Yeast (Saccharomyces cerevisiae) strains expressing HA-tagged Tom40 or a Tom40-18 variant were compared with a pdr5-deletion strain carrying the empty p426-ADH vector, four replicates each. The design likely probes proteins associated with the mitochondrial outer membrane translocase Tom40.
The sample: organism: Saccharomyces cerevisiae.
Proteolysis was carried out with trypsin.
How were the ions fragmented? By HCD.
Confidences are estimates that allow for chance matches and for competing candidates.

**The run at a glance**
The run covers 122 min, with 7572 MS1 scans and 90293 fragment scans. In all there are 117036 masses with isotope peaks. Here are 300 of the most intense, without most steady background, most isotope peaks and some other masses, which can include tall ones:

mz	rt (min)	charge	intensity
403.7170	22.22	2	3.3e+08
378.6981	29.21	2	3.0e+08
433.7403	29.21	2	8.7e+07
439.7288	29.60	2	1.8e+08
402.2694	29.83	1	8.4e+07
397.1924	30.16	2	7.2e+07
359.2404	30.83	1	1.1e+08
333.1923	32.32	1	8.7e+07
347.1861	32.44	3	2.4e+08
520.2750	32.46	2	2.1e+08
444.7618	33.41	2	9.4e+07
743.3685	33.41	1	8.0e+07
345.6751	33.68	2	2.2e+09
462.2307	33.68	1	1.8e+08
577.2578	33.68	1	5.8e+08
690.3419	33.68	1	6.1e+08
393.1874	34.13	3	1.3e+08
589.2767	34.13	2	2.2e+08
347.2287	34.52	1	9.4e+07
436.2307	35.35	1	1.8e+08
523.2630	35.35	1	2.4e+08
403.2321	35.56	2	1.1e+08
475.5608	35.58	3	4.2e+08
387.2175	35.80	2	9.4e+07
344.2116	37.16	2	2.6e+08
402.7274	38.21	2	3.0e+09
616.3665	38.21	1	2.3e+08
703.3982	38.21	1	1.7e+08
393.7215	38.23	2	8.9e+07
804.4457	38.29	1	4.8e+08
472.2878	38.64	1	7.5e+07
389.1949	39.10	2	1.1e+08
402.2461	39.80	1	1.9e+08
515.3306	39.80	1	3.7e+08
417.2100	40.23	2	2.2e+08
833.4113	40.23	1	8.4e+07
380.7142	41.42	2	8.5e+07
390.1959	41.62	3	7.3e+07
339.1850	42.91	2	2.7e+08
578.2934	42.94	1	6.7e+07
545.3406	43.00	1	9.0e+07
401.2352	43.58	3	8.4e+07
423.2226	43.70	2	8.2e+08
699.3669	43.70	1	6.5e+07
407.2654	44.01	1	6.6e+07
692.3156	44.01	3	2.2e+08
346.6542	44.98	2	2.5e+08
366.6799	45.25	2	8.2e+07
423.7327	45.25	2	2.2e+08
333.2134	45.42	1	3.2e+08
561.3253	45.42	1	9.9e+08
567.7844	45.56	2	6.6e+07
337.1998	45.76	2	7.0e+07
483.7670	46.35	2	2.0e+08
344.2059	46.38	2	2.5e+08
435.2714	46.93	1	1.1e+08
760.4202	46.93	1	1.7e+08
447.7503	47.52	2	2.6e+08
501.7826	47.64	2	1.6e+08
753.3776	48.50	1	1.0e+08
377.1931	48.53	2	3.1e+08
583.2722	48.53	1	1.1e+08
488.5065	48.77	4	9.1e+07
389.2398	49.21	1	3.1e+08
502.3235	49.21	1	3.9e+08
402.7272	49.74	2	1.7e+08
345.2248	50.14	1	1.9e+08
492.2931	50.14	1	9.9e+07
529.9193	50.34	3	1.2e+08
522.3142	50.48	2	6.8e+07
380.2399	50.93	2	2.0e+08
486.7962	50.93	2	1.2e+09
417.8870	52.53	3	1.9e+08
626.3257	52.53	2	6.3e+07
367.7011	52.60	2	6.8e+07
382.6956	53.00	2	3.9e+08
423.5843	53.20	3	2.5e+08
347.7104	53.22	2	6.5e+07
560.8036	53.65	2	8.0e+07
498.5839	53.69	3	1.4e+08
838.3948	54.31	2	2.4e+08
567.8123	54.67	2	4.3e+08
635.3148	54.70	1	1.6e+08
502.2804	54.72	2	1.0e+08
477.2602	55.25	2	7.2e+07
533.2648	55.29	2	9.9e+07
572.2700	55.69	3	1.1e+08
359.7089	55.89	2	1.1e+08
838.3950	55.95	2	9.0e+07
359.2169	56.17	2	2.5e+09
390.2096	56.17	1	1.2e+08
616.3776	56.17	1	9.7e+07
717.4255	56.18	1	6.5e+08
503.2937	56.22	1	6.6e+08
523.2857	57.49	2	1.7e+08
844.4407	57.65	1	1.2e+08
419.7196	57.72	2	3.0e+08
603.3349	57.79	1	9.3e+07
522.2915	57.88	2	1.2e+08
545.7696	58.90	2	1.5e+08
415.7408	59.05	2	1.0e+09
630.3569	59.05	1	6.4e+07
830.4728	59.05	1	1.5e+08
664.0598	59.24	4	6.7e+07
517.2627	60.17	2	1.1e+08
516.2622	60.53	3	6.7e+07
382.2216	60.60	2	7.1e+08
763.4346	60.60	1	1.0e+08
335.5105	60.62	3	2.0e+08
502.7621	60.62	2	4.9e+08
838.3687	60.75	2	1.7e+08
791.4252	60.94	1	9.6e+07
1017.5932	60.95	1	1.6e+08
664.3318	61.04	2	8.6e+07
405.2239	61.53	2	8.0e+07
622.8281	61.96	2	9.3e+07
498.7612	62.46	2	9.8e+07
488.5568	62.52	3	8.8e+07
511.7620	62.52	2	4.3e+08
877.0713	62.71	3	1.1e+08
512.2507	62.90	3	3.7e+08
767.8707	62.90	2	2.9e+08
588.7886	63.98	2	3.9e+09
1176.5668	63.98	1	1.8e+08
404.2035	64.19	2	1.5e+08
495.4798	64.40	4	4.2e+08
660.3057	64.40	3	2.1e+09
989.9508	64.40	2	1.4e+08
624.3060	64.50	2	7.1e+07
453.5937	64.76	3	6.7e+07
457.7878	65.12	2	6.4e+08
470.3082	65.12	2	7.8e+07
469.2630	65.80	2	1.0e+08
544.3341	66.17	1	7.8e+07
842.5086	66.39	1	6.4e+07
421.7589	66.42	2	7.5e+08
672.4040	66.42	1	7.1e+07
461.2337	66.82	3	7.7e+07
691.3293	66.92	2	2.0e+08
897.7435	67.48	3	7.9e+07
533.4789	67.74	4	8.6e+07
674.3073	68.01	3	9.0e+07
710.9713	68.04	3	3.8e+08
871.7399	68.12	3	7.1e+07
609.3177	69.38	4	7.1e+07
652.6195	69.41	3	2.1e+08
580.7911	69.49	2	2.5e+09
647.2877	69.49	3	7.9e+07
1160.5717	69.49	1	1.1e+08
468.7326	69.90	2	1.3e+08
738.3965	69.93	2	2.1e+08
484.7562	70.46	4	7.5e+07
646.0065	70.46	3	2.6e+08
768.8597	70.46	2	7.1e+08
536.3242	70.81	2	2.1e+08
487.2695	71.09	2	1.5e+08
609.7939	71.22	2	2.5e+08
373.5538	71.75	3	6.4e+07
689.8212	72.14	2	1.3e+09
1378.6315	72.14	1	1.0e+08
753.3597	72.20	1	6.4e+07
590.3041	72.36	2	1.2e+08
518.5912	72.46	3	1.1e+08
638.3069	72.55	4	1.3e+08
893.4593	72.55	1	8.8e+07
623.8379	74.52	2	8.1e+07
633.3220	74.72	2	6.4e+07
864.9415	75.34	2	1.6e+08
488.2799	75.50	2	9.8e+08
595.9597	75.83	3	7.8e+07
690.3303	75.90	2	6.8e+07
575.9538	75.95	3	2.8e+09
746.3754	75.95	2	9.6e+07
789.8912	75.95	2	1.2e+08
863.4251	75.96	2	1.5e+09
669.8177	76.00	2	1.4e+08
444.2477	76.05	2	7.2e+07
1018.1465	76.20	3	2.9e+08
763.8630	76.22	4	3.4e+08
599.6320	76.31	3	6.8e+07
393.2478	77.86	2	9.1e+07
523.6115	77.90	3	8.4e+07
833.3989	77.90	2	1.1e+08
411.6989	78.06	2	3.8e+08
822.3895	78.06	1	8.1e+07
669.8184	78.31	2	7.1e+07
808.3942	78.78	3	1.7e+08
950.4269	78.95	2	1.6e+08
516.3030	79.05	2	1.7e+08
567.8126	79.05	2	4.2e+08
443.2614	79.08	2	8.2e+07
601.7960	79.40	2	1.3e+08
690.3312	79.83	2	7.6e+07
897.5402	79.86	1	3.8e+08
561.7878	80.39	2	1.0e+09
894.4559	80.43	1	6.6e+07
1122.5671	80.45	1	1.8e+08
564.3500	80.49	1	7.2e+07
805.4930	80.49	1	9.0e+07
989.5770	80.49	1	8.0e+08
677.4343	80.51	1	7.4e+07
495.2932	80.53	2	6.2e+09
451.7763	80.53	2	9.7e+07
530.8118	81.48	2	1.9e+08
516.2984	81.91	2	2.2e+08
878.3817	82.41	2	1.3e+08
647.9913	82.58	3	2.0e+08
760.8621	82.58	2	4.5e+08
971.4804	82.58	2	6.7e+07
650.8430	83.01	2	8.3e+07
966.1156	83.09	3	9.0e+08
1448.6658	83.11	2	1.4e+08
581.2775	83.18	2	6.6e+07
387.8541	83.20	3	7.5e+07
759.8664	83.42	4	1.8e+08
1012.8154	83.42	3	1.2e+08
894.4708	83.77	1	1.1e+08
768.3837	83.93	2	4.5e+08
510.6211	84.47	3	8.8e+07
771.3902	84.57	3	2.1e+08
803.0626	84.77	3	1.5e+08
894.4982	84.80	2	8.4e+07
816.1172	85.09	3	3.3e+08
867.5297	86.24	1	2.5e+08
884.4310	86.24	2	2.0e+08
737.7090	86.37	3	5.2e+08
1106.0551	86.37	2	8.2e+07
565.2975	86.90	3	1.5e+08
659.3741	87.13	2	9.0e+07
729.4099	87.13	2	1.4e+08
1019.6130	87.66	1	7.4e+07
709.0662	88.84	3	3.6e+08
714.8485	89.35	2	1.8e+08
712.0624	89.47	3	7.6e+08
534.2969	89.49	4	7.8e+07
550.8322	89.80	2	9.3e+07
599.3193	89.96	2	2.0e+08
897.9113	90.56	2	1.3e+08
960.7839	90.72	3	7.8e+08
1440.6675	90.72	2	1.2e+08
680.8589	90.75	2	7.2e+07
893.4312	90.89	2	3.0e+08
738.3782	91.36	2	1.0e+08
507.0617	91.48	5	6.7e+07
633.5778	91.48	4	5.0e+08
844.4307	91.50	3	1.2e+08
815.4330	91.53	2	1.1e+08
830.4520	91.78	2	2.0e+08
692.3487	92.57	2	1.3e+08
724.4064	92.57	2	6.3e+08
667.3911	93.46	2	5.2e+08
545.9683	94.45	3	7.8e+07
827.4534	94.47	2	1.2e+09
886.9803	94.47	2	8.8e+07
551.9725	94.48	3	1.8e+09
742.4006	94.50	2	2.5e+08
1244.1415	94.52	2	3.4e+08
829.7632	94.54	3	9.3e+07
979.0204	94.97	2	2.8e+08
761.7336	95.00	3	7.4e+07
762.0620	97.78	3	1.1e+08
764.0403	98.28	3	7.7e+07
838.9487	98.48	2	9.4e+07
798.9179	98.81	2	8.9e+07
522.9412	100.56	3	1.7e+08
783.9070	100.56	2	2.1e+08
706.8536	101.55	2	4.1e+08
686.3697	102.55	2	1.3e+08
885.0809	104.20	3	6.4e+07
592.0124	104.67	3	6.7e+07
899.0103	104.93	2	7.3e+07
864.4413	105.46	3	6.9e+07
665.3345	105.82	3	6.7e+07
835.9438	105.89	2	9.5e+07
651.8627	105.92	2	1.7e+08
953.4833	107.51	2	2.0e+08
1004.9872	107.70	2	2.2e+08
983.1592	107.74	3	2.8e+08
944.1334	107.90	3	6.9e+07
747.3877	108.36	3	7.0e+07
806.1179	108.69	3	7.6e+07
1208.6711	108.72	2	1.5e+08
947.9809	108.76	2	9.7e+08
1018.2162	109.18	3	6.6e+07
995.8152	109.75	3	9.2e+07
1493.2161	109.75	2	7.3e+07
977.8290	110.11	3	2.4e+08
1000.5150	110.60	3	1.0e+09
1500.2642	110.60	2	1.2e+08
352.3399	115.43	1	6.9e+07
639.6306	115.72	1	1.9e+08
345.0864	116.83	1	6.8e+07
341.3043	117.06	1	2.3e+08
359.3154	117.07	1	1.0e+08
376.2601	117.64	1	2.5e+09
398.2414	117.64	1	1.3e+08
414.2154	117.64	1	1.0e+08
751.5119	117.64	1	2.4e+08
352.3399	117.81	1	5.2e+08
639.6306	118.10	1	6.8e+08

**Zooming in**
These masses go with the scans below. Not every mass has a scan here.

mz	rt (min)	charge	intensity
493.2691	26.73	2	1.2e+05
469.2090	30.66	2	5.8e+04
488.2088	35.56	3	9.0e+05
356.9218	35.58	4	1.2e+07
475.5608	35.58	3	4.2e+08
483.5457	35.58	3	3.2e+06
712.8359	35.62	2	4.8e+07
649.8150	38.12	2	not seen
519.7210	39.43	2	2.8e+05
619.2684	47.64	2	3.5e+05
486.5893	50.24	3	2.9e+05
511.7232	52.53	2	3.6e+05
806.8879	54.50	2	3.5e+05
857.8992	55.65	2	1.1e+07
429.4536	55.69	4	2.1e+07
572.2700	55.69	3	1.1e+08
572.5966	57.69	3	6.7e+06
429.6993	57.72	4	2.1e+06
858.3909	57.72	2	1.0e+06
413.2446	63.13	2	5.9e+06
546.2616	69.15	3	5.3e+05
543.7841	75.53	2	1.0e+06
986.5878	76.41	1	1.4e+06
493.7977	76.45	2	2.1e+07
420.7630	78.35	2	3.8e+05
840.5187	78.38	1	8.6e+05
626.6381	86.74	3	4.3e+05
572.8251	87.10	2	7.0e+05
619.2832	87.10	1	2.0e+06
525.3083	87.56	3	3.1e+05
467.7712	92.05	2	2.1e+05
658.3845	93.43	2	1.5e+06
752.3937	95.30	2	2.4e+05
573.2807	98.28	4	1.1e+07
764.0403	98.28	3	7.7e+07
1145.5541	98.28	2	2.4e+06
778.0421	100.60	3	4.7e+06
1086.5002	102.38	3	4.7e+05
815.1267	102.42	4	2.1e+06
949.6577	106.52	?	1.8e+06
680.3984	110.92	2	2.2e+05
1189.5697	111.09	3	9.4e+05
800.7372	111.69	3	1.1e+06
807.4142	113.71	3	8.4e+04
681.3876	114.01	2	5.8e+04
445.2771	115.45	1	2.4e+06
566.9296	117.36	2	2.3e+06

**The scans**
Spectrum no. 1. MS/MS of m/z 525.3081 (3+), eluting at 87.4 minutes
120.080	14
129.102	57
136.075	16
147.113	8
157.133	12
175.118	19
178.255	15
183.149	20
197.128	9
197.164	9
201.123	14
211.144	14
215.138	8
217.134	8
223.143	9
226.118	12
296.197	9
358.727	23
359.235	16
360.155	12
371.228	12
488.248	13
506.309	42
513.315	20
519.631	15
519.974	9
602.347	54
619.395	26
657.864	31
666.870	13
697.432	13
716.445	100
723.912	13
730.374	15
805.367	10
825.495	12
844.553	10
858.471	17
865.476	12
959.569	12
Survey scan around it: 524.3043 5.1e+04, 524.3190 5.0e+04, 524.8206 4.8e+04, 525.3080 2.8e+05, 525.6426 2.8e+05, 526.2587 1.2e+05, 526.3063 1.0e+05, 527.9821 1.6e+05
Peptide: KIEPFDKPLFALR (confident)
Peak assignments:
716.445,y6
602.347,y10++
506.309,y4
657.864,y11-H2O++
619.395,y5
358.727,y6++
183.149,int. PL-CO
175.118,y1
858.471,b7
359.235,y3
519.631,p-NH3+++
730.374,b6
211.144,int. PL
120.080,imm F
666.870,y11++
488.248,int. PFDK
959.569,y8
371.228,b3
360.155,int. PFD

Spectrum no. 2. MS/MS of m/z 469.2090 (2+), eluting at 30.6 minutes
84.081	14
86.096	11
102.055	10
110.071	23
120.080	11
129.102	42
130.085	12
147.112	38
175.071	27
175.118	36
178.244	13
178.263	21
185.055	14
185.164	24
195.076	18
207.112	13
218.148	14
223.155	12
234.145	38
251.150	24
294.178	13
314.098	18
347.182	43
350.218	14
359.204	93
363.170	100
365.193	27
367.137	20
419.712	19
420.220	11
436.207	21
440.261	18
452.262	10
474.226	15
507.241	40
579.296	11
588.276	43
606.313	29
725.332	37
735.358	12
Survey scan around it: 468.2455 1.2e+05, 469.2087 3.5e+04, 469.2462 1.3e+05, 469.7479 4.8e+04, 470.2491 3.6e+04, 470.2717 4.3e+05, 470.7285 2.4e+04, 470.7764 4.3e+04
Peptide: DSEVASSDK (confident)
Peak assignments:
129.102,y1-H2O
507.241,y5
147.112,y1
606.313,y6
175.071,a2
436.207,y4
314.098,b3-H2O
84.081,imm K-NH3
185.055,b2-H2O
735.358,y7
130.085,y1-NH3
102.055,imm E
Looks chimeric with: VLHNDPSR (2+, m/z 469.25): y1 175.118, b3 350.218, y3 359.204, b5 579.296, y5 588.276, y6 725.332

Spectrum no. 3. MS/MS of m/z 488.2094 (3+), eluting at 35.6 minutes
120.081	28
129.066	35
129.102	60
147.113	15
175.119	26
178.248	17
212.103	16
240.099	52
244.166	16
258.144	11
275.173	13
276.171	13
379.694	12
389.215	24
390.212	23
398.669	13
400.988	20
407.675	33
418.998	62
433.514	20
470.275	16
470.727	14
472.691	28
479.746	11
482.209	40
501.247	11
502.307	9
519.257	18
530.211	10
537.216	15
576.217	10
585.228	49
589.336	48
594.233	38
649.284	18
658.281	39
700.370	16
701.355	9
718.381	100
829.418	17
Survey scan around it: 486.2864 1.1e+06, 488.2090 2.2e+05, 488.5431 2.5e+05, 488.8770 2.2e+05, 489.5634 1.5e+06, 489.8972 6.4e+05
Peptide: FKEEDEKESQR and a calcium ion in place of two protons (+37.947 Da), position not fixed by the fragments (fairly confident)
Peak assignments:
585.228,y9-H2O++
482.209,p-H2O+++
658.281,y10++
594.233,y9++
407.675,y6++
120.081,imm F
472.691,b7++
175.119,y1
390.212,y3
649.284,b5
519.257,y4
537.216,b8++
276.171,b2
398.669,y6-H2O++
501.247,y4-H2O

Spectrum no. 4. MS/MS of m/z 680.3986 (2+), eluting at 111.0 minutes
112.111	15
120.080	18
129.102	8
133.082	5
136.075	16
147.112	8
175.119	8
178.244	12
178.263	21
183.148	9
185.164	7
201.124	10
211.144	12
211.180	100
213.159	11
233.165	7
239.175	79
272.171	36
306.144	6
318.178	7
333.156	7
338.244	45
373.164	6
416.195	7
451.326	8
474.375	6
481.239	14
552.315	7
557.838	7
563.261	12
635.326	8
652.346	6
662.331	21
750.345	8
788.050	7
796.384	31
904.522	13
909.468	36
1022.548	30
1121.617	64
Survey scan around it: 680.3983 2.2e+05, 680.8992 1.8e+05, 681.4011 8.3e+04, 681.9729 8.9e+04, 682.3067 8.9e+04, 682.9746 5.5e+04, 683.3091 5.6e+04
Peptide: (+26)-VIVILTDVYGNK (leaning)
Peak assignments:
211.180,a2
239.175,b2
1121.617,y10
338.244,b3
909.468,y8
796.384,y7
1022.548,y9
136.075,imm Y
481.239,y4
213.159,int. IV
147.112,y1
451.326,b4
129.102,y1-H2O
318.178,y3
185.164,int. IV-CO
552.315,y10-H2O++

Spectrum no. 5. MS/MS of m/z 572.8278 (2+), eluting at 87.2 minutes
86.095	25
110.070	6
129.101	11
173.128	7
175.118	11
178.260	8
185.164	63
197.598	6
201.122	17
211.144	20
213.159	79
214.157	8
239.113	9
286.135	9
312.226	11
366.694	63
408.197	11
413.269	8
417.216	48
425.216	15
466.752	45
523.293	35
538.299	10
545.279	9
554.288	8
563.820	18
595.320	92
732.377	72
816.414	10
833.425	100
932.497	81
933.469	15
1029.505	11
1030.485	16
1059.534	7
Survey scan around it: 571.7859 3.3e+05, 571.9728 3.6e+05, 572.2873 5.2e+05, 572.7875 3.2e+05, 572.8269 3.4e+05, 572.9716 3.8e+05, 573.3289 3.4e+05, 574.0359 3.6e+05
Peptide: VLVTHGIYSR (confident)
Peak assignments:
833.425,y7
595.320,y5
932.497,y8
213.159,b2
732.377,y6
366.694,y6++
185.164,a2
417.216,y7++
466.752,y8++
523.293,y9++
86.095,imm L/I
563.820,p-H2O++
201.122,int. VT
425.216,y3
312.226,b3
175.118,y1
538.299,y4
239.113,int. TH
413.269,b4
173.128,int. VT-CO
110.070,imm H

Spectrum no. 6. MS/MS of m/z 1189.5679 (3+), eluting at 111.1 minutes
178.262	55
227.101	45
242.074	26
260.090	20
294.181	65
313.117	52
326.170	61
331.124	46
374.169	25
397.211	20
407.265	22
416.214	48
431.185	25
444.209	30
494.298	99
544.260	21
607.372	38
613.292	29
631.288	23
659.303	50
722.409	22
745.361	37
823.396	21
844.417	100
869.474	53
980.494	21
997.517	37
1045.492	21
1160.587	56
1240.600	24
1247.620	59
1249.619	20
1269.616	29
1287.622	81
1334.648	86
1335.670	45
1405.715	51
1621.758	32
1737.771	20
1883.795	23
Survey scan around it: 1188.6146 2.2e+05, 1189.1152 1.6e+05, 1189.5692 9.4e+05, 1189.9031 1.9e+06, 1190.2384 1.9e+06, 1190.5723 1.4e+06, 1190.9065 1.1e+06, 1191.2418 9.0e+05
Peptide: DGSALPFEGSINVPEVAFDSEASSYQFDISIFK (confident)
Peak assignments:
494.298,y4
1334.648,y11
1287.622,b13
294.181,y2
326.170,int. VPE
1247.620,y10
1160.587,y9
869.474,y7
313.117,b4-H2O
1405.715,y12
659.303,int. PEVAFD
416.214,a5
331.124,b4
227.101,int. PE
607.372,y5
997.517,y8
1621.758,y14
444.209,b5
1269.616,b13-H2O
242.074,b3-H2O
374.169,int. PFE
407.265,y3
722.409,y6
980.494,y8-NH3
397.211,int. PEVA
260.090,b3

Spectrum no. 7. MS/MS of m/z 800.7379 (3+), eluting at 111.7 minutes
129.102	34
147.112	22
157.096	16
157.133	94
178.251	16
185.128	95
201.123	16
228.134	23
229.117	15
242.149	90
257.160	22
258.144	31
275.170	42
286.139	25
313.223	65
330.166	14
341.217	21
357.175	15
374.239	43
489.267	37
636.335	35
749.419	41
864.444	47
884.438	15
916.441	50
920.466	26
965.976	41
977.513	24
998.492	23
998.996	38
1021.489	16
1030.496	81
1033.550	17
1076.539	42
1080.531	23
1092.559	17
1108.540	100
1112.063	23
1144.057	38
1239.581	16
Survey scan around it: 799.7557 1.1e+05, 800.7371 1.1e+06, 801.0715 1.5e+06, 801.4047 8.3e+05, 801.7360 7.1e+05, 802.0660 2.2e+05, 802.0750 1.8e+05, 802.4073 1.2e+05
Peptide: none found

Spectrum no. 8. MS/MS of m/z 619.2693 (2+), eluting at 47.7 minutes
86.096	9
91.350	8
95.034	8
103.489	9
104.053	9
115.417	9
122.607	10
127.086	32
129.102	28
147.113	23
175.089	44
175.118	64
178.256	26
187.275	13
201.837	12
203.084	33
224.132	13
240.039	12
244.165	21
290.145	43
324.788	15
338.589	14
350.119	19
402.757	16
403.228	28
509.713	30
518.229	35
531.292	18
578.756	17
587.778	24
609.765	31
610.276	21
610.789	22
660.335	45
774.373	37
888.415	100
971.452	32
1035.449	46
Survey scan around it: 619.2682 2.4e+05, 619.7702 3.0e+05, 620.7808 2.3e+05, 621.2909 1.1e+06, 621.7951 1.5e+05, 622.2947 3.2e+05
Peptide: AMM(ox)NNEQIDR (confident)
Peak assignments:
888.415,y7
175.118,y1
1035.449,y8
660.335,y5
175.089,a2
290.145,y2
774.373,y6
518.229,y8++
203.084,b2
971.452,y8-CH4SO
509.713,y8-NH3++
403.228,y3
350.119,b3
531.292,y4
104.053,imm M
86.096,imm L/I

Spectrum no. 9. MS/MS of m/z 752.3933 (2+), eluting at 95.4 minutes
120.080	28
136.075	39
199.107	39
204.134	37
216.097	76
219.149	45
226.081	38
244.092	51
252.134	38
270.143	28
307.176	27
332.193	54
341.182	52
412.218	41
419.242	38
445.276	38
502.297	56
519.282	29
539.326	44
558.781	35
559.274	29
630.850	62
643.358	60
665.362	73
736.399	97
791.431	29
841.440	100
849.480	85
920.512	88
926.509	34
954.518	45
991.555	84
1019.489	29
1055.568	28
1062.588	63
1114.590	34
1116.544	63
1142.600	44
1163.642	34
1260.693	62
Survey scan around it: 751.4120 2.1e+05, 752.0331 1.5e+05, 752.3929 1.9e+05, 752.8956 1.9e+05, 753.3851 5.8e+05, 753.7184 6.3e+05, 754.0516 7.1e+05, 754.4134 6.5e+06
Peptide: NEPTAAAIAYGLGAGK (confident)
Peak assignments:
736.399,y8
920.512,y10
849.480,y9
991.555,y11
216.097,a2
665.362,y7
1062.588,y12
1260.693,y14
630.850,y14++
502.297,y6
332.193,y4
341.182,int. PTAA
244.092,b2
412.218,int. PTAAA
199.107,int. PT
136.075,imm Y
226.081,b2-H2O
445.276,y5
252.134,int. PTA-H2O
204.134,y2
1163.642,y13
270.143,int. PTA

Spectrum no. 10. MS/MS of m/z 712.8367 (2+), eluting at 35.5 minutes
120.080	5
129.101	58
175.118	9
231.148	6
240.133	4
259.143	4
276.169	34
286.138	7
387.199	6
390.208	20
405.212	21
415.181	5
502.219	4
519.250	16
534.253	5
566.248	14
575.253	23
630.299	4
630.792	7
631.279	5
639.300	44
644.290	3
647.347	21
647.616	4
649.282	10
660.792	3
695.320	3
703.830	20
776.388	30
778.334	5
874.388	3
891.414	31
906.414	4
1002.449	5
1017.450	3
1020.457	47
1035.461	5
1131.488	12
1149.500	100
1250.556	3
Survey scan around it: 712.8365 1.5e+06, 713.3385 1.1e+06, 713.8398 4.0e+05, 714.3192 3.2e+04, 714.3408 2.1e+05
Compared with scan 3, the neutral mass is about 37.95 Da lighter. Shared peaks include scan 3's b2, b5, y1, y3 and y4. Shifted by that mass, divided by the ion's charge: that scan's y9++ to 575.253, y10++ to 639.300.
Peptide: FKEEDEKESQR (confident)
Peak assignments:
1149.500,y9
1020.457,y8
639.300,y10++
276.169,b2
891.414,y7
776.388,y6
575.253,y9++
405.212,b3
647.347,y5
390.208,y3
703.830,p-H2O++
519.250,y4
566.248,y9-H2O++
1131.488,y9-H2O
649.282,b5
175.118,y1
630.792,y10-NH3++
387.199,b3-H2O
534.253,b4
120.080,imm F
1035.461,b8
1002.449,y8-H2O
502.219,y4-NH3
259.143,b2-NH3
630.299,y10-H2O++
906.414,b7
1017.450,b8-H2O
874.388,y7-NH3
1250.556,b10

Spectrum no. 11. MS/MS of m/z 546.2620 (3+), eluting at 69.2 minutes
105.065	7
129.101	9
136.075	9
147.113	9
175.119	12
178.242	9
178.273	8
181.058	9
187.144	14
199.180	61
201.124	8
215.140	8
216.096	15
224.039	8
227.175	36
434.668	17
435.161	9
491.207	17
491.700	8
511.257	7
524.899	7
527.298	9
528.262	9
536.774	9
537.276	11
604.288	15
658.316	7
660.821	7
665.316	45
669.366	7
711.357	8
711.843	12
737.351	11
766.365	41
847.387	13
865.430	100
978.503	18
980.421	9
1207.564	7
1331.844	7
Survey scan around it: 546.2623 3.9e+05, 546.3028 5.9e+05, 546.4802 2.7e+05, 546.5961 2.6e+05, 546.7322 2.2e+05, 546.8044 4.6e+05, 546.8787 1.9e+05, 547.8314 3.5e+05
Peptide: SQTIVQNEHYFDR (confident)
Peak assignments:
665.316,b11-H2O++
766.365,y12-H2O++
604.288,y9++
216.096,b2
175.119,y1
737.351,y5
136.075,imm Y
980.421,y7
711.357,y11++
660.821,y10++
1207.564,y9

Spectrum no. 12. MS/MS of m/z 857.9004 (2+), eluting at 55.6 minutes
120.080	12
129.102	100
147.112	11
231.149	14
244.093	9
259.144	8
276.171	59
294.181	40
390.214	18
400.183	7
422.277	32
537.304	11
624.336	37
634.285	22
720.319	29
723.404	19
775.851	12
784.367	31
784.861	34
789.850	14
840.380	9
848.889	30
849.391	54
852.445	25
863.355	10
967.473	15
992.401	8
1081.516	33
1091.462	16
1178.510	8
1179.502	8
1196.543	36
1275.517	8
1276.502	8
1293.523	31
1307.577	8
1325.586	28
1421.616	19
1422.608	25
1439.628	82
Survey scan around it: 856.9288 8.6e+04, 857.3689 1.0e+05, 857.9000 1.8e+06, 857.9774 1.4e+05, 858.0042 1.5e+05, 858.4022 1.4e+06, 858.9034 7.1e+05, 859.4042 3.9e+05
Peptide: FKNEDNDEVSDKFK (confident)
Peak assignments:
129.102,y1-H2O
1439.628,y12
276.171,b2
849.391,p-NH3++
294.181,y2
624.336,y5
1196.543,y10
1081.516,y9
422.277,y3
784.367,y13++
1293.523,b11
848.889,p-H2O++
720.319,y12++
1325.586,y11
852.445,y7
1422.608,y12-NH3
634.285,b5
1421.616,b12
723.404,y6
390.214,b3
1091.462,b9
967.473,y8
120.080,imm F
537.304,y4
147.112,y1
863.355,b7
244.093,int. NE
1276.502,b11-NH3
1307.577,y11-H2O
992.401,b8
259.144,b2-NH3
1275.517,b11-H2O

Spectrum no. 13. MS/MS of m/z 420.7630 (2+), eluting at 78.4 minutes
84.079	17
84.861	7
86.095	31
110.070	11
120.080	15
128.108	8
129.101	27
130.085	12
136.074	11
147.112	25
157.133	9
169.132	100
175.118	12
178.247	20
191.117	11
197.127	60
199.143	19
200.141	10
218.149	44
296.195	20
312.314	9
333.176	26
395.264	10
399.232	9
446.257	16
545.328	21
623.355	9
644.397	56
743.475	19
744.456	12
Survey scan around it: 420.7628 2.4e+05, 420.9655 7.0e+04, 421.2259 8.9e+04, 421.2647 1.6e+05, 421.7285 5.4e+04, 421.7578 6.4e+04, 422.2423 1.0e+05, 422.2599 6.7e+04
Peptide: PVVVIDAK (confident)
Peak assignments:
169.132,a2
197.127,b2
644.397,y6
218.149,y2
86.095,imm L/I
129.101,y1-H2O
333.176,y3
147.112,y1
545.328,y5
296.195,b3
199.143,int. VV
84.079,imm K-NH3
446.257,y4
130.085,y1-NH3
395.264,b4

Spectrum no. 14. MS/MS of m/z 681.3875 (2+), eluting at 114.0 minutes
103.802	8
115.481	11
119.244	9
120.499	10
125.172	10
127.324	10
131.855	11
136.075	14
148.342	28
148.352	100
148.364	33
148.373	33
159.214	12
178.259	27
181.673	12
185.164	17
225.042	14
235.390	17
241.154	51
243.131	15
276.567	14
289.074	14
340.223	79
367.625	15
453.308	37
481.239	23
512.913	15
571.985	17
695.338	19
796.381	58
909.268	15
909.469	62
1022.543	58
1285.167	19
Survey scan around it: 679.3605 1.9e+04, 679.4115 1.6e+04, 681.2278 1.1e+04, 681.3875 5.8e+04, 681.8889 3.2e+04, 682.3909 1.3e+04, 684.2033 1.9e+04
Peptide: (fo)-VIVILTDVYGNK (fairly confident)
Peak assignments:
340.223,b3
909.469,y8
1022.543,y9
796.381,y7
241.154,b2
453.308,b4
481.239,y4
695.338,y6
136.075,imm Y

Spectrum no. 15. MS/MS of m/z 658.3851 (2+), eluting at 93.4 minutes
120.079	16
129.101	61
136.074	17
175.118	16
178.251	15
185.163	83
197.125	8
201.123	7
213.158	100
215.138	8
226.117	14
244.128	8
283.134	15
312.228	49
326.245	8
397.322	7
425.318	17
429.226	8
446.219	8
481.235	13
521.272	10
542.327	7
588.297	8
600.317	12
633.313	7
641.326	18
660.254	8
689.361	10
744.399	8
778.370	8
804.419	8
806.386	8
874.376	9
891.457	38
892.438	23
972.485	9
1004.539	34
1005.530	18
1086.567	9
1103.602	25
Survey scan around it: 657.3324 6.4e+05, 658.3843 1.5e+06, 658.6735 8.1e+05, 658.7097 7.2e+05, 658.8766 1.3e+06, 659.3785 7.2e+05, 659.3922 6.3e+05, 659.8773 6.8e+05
Peptide: VIVILT(-h2o)DVYGNK (doubtful); VIVILTD(-h2o)VYGNK (doubtful)
Peak assignments (first sequence):
213.158,b2
185.163,a2
129.101,y1-H2O
312.228,b3
891.457,y8
1004.539,y9
1103.602,y10
425.318,b4
136.074,imm Y
481.235,y4
1086.567,y10-NH3
326.245,int. IVI
244.128,y2-NH3
778.370,y7

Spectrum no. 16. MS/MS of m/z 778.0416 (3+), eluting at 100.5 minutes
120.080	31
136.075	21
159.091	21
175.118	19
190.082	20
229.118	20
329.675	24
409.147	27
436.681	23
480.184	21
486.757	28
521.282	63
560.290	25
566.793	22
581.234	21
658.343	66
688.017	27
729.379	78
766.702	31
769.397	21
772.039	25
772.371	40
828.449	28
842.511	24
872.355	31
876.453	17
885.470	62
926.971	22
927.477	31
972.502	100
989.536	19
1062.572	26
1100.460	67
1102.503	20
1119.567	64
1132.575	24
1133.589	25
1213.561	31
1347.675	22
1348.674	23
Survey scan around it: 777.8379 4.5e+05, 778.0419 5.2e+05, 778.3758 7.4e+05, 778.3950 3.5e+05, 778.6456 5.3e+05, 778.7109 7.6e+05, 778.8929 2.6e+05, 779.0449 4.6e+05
Peptide: (ac)-DNHATYQLDLFSGVAHGFAAR (leaning)
Peak assignments:
972.502,y10
729.379,y7
1100.460,b9
658.343,y6
1119.567,y11
521.282,y5
885.470,y9
772.371,p-NH3+++
872.355,b7
927.477,y17++ isotope
120.080,imm F
486.757,y10++
828.449,y8
409.147,b3
772.039,p-H2O+++
560.290,y11++
329.675,y6++
1348.674,y13 isotope
436.681,b7++
926.971,y17++
1347.675,y13
480.184,b4
136.075,imm Y
581.234,b5
229.118,int. LD
175.118,y1
876.453,y16++

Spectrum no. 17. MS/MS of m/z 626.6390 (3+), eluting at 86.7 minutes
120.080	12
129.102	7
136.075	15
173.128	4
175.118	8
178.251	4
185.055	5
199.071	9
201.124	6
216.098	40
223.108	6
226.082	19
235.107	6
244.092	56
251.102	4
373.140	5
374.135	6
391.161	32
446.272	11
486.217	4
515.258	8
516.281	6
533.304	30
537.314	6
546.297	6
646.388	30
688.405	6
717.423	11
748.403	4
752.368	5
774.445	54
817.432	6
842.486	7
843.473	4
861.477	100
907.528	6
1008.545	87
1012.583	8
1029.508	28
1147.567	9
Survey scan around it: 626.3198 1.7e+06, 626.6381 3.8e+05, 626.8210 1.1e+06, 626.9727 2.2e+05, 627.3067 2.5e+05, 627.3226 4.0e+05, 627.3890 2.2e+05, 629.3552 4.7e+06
Peptide: YSLDEQLPDWNDVKR (fairly confident)
Peak assignments:
1029.508,y8
136.075,imm Y
175.118,y1
515.258,y8++
223.108,a2
817.432,y6
251.102,b2

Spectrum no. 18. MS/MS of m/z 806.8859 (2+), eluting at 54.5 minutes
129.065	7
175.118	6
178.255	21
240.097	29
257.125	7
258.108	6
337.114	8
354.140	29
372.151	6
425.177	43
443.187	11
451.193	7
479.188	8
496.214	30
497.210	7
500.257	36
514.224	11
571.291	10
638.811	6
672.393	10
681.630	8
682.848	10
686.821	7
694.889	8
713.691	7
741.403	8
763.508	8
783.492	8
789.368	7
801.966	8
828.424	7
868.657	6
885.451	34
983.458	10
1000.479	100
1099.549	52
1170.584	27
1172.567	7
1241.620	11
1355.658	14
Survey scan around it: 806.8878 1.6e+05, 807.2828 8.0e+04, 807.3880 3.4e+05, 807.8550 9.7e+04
Peptide: QQNAVMRLYHDHT (tentative)
Peak assignments:
425.177,b4-NH3
240.097,b2-NH3
354.140,b3-NH3
1241.620,b10
257.125,b2
828.424,b7
372.151,y3

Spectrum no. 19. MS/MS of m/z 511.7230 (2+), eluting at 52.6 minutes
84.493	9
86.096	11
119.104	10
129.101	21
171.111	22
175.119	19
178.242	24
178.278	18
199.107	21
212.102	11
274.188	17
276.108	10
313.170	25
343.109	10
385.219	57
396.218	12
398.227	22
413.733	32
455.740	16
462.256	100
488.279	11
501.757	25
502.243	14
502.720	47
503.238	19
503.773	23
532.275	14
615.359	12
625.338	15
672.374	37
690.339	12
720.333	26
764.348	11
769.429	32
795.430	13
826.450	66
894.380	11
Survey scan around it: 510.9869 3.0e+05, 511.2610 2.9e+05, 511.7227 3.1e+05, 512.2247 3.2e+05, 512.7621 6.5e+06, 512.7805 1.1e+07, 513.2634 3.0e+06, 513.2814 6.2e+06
Peptide: QC[+71.0371]GMEEVR (fairly confident)
Peak assignments:
385.219,y3-H2O
502.720,p-H2O++
720.333,y6
175.119,y1
274.188,y2
532.275,y4
894.380,y7
343.109,b3-NH3

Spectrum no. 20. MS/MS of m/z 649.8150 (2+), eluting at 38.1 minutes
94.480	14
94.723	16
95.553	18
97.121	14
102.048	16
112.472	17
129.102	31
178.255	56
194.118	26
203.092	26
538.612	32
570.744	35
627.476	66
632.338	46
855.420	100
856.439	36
Peptide: none found

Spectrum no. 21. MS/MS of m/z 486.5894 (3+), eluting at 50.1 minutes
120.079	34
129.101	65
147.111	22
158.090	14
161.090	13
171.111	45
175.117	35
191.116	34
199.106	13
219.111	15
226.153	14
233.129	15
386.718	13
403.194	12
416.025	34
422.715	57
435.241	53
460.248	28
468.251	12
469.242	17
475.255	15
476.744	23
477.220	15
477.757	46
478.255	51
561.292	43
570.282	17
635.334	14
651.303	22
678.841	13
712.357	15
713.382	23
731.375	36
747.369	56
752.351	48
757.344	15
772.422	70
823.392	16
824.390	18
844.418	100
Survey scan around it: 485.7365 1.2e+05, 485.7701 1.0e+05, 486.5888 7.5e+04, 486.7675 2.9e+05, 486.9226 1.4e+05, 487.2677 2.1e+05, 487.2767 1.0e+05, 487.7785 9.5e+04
Peptide: no reliable match

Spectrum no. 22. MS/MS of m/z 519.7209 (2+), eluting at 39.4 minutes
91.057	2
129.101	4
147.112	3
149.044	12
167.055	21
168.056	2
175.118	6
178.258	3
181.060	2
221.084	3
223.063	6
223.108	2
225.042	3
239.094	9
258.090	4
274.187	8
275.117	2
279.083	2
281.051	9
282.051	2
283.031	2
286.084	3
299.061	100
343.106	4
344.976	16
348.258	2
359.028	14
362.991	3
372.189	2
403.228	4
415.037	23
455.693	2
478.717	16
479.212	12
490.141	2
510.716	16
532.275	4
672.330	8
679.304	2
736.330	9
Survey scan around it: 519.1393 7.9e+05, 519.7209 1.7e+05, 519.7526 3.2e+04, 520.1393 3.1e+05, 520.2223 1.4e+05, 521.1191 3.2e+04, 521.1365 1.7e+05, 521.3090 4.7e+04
Against scan 19, the neutral mass is about 16.00 Da heavier. Shared peaks include scan 19's y1, y2 and y4. Shifted by that mass: that scan's y6 to 736.330.
Peptide: QC[+71.0371]GM[+15.9949]EEVR (fairly confident)
Peak assignments:
510.716,p-H2O++
736.330,y6
274.187,y2
672.330,y6-CH4SO
175.118,y1
343.106,b3-NH3
532.275,y4
403.228,y3
286.084,b2-NH3
679.304,y5
490.141,b4-NH3
275.117,a2
455.693,y7++

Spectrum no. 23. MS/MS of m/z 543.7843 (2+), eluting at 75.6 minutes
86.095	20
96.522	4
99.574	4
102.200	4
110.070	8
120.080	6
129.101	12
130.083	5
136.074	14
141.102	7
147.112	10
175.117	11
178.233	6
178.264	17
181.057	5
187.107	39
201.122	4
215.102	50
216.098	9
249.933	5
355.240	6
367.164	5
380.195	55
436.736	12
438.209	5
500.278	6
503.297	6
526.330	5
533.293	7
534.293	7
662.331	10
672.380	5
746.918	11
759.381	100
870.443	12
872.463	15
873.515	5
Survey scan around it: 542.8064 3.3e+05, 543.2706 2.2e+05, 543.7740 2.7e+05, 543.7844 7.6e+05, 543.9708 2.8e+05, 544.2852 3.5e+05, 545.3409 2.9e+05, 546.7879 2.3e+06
Peptide: DVLPEC[+71.0371]IAR (fairly confident)
Peak assignments:
759.381,y6
380.195,y6++
215.102,b2
187.107,a2
86.095,imm L/I
872.463,y7
436.736,y7++
175.117,y1
662.331,y5
533.293,y4

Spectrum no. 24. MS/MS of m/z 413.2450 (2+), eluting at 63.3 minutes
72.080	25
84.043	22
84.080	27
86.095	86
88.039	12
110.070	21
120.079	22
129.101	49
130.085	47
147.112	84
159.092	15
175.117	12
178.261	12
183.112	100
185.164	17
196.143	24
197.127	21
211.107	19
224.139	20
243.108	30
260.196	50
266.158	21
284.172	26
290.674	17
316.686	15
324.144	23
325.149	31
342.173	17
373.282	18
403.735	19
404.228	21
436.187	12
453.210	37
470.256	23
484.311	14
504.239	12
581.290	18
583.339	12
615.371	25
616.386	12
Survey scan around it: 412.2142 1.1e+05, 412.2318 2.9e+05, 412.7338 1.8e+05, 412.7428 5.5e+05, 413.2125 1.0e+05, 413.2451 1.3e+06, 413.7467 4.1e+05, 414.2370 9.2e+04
Peptide: (ac)-APNQILK (fairly confident)
Peak assignments:
183.112,a2
86.095,imm L/I
147.112,y1
260.196,y2
129.101,y1-H2O
130.085,y1-NH3
453.210,b4
325.149,b3
243.108,int. NQ
84.080,imm K-NH3
615.371,y5
84.043,imm Q-NH3
211.107,b2
373.282,y3
484.311,y4-NH3
436.187,b4-NH3

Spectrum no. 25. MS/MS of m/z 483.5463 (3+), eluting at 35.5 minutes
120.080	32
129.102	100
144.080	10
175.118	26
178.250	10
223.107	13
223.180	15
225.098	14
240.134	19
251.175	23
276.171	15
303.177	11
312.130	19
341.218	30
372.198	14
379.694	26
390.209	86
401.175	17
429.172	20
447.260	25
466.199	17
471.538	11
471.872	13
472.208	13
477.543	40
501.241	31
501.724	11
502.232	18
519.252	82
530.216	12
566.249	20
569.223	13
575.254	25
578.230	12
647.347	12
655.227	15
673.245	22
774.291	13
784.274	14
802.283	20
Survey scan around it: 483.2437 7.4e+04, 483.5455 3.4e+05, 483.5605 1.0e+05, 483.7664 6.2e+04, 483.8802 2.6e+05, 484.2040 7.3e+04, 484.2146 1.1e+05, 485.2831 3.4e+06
Relative to scan 10, the neutral mass is about 23.96 Da heavier. Shared peaks include that scan's b2, y1, y3, y4 and y5. Moved by the same mass: that scan's b3 to 429.172, b5 to 673.245.
Peptide: FKEEDEKESQR with an aluminium ion in place of three protons (+23.958 Da) (unlocalised) (fairly confident)
Peak assignments:
390.209,y3
519.252,y4
477.543,p-H2O+++
120.080,imm F
501.241,y4-H2O
379.694,y6-H2O++
175.118,y1
673.245,b5
429.172,b3
802.283,b6
401.175,a3
655.227,b5-H2O
276.171,b2
784.274,b6-H2O
372.198,y3-H2O
774.291,a6
578.230,y9-H2O++
530.216,b8++
647.347,y5
501.724,y8-H2O++
303.177,y2

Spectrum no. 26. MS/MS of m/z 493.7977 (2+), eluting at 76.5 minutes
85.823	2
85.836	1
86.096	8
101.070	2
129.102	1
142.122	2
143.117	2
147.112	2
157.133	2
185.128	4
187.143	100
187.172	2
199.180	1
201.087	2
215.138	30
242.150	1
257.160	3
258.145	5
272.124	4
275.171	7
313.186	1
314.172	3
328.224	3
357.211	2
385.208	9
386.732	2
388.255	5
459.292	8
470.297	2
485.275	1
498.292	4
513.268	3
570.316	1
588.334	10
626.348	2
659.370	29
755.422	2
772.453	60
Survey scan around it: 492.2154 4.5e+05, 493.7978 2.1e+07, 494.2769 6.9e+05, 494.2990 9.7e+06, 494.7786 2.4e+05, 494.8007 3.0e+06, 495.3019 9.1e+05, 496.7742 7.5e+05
Peptide: TIIAEALQK (confident)
Peak assignments:
187.143,a2
772.453,y7
215.138,b2
659.370,y6
588.334,y5
385.208,int. IAEA
86.096,imm L/I
459.292,y4
275.171,y2
388.255,y3
258.145,y2-NH3
185.128,int. IA
272.124,int. AEA
257.160,y2-H2O
314.172,int. IAE
328.224,b3
101.070,imm Q
157.133,int. IA-CO
386.732,y7++
147.112,y1
755.422,y7-NH3
201.087,int. AE
129.102,y1-H2O
242.150,int. LQ
313.186,int. ALQ

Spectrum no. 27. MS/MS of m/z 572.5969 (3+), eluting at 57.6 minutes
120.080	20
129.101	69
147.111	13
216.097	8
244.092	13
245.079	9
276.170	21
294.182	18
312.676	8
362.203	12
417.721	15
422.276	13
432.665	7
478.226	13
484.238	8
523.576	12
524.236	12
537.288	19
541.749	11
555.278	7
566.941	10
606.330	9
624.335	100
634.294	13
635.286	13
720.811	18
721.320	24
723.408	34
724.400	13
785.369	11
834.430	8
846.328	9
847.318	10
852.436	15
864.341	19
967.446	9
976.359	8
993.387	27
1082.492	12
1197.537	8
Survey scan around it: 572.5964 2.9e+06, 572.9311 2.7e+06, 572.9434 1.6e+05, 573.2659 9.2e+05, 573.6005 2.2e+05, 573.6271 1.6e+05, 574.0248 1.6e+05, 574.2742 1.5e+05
Relative to scan 12, this peptide measures about 0.98 Da heavier. The peaks in common include scan 12's b2, b5, y1, y2, y3, y5, y6 and y7. Shifted by that mass, divided by the ion's charge: that scan's b7 to 864.341, b8 to 993.387, y9 to 1082.492, y10 to 1197.537, y12++ to 720.811.
Peptide: FKNEDN(deam)DEVSDKFK (confident)
Peak assignments:
624.335,y5
129.101,y1-H2O
723.408,y6
993.387,b8
276.170,b2
120.080,imm F
864.341,b7
294.182,y2
720.811,y12++
417.721,y7-H2O++
852.436,y7
634.294,b5
422.276,y3
478.226,int. SDKF
147.111,y1
244.092,int. NE
1082.492,y9
362.203,y6++
523.576,y13+++
541.749,y9++
847.318,b7-NH3
846.328,b7-H2O
606.330,y5-H2O
245.079,int. ED
1197.537,y10
312.676,y5++
216.097,int. NE-CO
484.238,y8++
834.430,y7-H2O
976.359,b8-NH3
432.665,b7++

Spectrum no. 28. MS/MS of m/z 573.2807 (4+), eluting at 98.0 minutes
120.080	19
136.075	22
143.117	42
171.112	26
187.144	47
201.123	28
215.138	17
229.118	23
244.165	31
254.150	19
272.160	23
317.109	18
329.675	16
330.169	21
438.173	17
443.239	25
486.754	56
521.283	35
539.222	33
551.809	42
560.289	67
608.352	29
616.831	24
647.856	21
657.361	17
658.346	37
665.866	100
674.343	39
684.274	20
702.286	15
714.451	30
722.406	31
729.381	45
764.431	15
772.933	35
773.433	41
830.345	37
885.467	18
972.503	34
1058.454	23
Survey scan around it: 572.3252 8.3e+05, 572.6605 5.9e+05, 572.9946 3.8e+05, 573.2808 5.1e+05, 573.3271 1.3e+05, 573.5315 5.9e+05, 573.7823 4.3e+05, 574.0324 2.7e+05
Peptide: DNHATYQLDLFSGVAHGFAAR (confident)
Peak assignments:
560.289,y11++
486.754,y10++
729.381,y7
143.117,int. VA-CO
674.343,y13++
830.345,b7
658.346,y6
521.283,y5
972.503,y10
539.222,b5
201.123,int. LD-CO
171.112,int. VA
443.239,y9++
616.831,y12++
229.118,int. LD
1058.454,b9
136.075,imm Y
684.274,b6-H2O
120.080,imm F
885.467,y9
438.173,b4
329.675,y6++
702.286,b6

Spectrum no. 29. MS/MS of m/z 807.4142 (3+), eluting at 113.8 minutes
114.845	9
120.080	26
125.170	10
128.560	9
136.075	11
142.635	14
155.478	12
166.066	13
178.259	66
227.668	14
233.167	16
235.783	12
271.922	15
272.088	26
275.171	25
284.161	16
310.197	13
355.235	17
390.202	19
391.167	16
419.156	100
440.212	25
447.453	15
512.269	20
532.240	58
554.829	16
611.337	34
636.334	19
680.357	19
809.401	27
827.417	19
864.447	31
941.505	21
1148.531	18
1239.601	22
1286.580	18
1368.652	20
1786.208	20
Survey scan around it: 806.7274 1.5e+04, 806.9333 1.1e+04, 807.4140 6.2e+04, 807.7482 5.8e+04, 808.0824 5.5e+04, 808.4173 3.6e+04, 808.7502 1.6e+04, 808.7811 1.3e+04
Peptide: (ac)-LAGVEVSELIQM(ox)DLDLFDVQK (tentative)
Peak assignments:
611.337,b6
864.447,y7
809.401,b8-H2O
120.080,imm F
275.171,y2
1239.601,y10
512.269,b5
827.417,b8
680.357,b7-H2O
636.334,y5
355.235,int. LIQ
284.161,b3

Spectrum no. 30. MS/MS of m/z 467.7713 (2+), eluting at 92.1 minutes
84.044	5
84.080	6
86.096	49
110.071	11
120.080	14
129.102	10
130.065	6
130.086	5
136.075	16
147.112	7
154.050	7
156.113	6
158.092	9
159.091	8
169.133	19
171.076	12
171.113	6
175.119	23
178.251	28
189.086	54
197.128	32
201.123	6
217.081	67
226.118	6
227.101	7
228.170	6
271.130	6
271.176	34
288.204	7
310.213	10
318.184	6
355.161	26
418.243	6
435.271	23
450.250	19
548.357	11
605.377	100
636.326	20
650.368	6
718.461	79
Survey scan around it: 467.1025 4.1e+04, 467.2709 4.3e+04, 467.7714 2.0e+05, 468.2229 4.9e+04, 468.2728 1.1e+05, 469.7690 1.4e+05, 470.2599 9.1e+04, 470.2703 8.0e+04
Peptide: DTLGLFLR (leaning); SEIGIFLR (doubtful)
Peak assignments (first sequence):
605.377,y5
718.461,y6
217.081,b2
189.086,a2
86.096,imm L/I
271.176,y2-NH3
435.271,y3
175.119,y1
120.080,imm F
548.357,y4
158.092,y1-NH3
288.204,y2
171.113,int. LG
418.243,y3-NH3

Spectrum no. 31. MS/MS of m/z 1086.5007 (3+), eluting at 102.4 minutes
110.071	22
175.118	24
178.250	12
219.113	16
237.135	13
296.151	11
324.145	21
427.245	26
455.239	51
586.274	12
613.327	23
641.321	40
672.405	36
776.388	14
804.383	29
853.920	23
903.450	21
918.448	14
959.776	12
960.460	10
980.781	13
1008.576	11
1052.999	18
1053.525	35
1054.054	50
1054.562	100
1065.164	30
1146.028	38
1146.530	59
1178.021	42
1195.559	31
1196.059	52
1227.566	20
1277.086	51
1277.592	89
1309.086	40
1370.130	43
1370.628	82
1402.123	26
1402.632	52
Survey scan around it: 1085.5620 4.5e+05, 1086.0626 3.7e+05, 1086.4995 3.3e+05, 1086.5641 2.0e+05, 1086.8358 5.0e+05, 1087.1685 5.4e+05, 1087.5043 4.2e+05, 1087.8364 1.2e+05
Peptide: AFVHWYVGEGM(ox)EEGEFTEAREDLAALER (fairly confident)
Peak assignments:
1054.562,y9-H2O
1277.592,y23-CH4SO++ isotope
1370.628,y24-CH4SO++ isotope
1146.530,b10
1196.059,y22-CH4SO++ isotope
1402.632,y24++ isotope
1277.086,y23-CH4SO++
455.239,b4
1370.130,y24-CH4SO++
1178.021,y21++
641.321,b5
1309.086,y23++
1146.028,y21-CH4SO++
672.405,y6
1195.559,y22-CH4SO++
1065.164,p-CH4SO+++
804.383,b6
427.245,a4
1402.123,y24++
175.118,y1
613.327,a5
853.920,y15++
110.071,imm H
903.450,b7
324.145,int. HW
1227.566,y22++
219.113,b2
776.388,a6
918.448,y16++
237.135,int. VH
586.274,int. VHWY
296.151,int. HW-CO
960.460,b8

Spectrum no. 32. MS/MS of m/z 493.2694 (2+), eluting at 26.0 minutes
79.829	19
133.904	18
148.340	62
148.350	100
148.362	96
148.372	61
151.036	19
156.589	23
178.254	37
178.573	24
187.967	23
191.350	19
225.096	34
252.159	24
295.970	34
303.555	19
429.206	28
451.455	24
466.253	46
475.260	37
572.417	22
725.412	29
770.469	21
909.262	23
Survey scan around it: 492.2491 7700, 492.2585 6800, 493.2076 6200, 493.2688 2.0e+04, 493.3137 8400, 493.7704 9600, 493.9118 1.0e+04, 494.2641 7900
Peptide: no peptide assigned

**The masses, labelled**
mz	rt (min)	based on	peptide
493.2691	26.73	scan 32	no label
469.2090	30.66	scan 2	DSEVASSDK
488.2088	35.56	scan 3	FKEEDEKESQR and a calcium ion in place of two protons (+37.947 Da), position not fixed by the fragments
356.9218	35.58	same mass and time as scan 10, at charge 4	FKEEDEKESQR
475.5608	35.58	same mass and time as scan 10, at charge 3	FKEEDEKESQR
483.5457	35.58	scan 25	FKEEDEKESQR and an aluminium ion in place of three protons (+23.958 Da), position not fixed by the fragments
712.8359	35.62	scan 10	FKEEDEKESQR
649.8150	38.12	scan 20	no label
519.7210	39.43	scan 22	QC[+71.0371]GM[+15.9949]EEVR
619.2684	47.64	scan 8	AMM(ox)NNEQIDR
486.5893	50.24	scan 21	no label
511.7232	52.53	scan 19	QC[+71.0371]GMEEVR
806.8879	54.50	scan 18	QQNAVMRLYHDHT (only a guess)
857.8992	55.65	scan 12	FKNEDNDEVSDKFK
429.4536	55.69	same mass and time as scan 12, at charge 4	FKNEDNDEVSDKFK
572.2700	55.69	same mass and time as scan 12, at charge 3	FKNEDNDEVSDKFK
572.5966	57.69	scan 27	FKNEDN(deam)DEVSDKFK
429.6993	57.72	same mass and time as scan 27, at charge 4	FKNEDN(deam)DEVSDKFK
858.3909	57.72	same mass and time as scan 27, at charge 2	FKNEDN(deam)DEVSDKFK
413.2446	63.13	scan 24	(ac)-APNQILK
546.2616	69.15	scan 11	SQTIVQNEHYFDR
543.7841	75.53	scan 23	DVLPEC[+71.0371]IAR
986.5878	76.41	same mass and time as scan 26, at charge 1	TIIAEALQK
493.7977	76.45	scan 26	TIIAEALQK
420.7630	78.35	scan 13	PVVVIDAK
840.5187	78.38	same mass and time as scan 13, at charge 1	PVVVIDAK
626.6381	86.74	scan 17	YSLDEQLPDWNDVKR
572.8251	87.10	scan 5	VLVTHGIYSR
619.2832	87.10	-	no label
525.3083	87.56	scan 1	KIEPFDKPLFALR
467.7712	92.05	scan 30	DTLGLFLR (uncertain)
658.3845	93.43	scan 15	VIVILT(-h2o)DVYGNK (only a guess)
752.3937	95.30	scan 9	NEPTAAAIAYGLGAGK
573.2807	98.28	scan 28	DNHATYQLDLFSGVAHGFAAR
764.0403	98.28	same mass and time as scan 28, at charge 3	DNHATYQLDLFSGVAHGFAAR
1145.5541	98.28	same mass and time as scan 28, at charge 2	DNHATYQLDLFSGVAHGFAAR
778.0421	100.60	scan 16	(ac)-DNHATYQLDLFSGVAHGFAAR (uncertain)
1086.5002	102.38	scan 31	AFVHWYVGEGM(ox)EEGEFTEAREDLAALER
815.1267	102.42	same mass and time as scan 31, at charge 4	AFVHWYVGEGM(ox)EEGEFTEAREDLAALER
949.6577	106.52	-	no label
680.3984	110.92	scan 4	(+26)-VIVILTDVYGNK (uncertain)
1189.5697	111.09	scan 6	DGSALPFEGSINVPEVAFDSEASSYQFDISIFK
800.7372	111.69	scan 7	no label
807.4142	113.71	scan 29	(ac)-LAGVEVSELIQM(ox)DLDLFDVQK (only a guess)
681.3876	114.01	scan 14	(fo)-VIVILTDVYGNK
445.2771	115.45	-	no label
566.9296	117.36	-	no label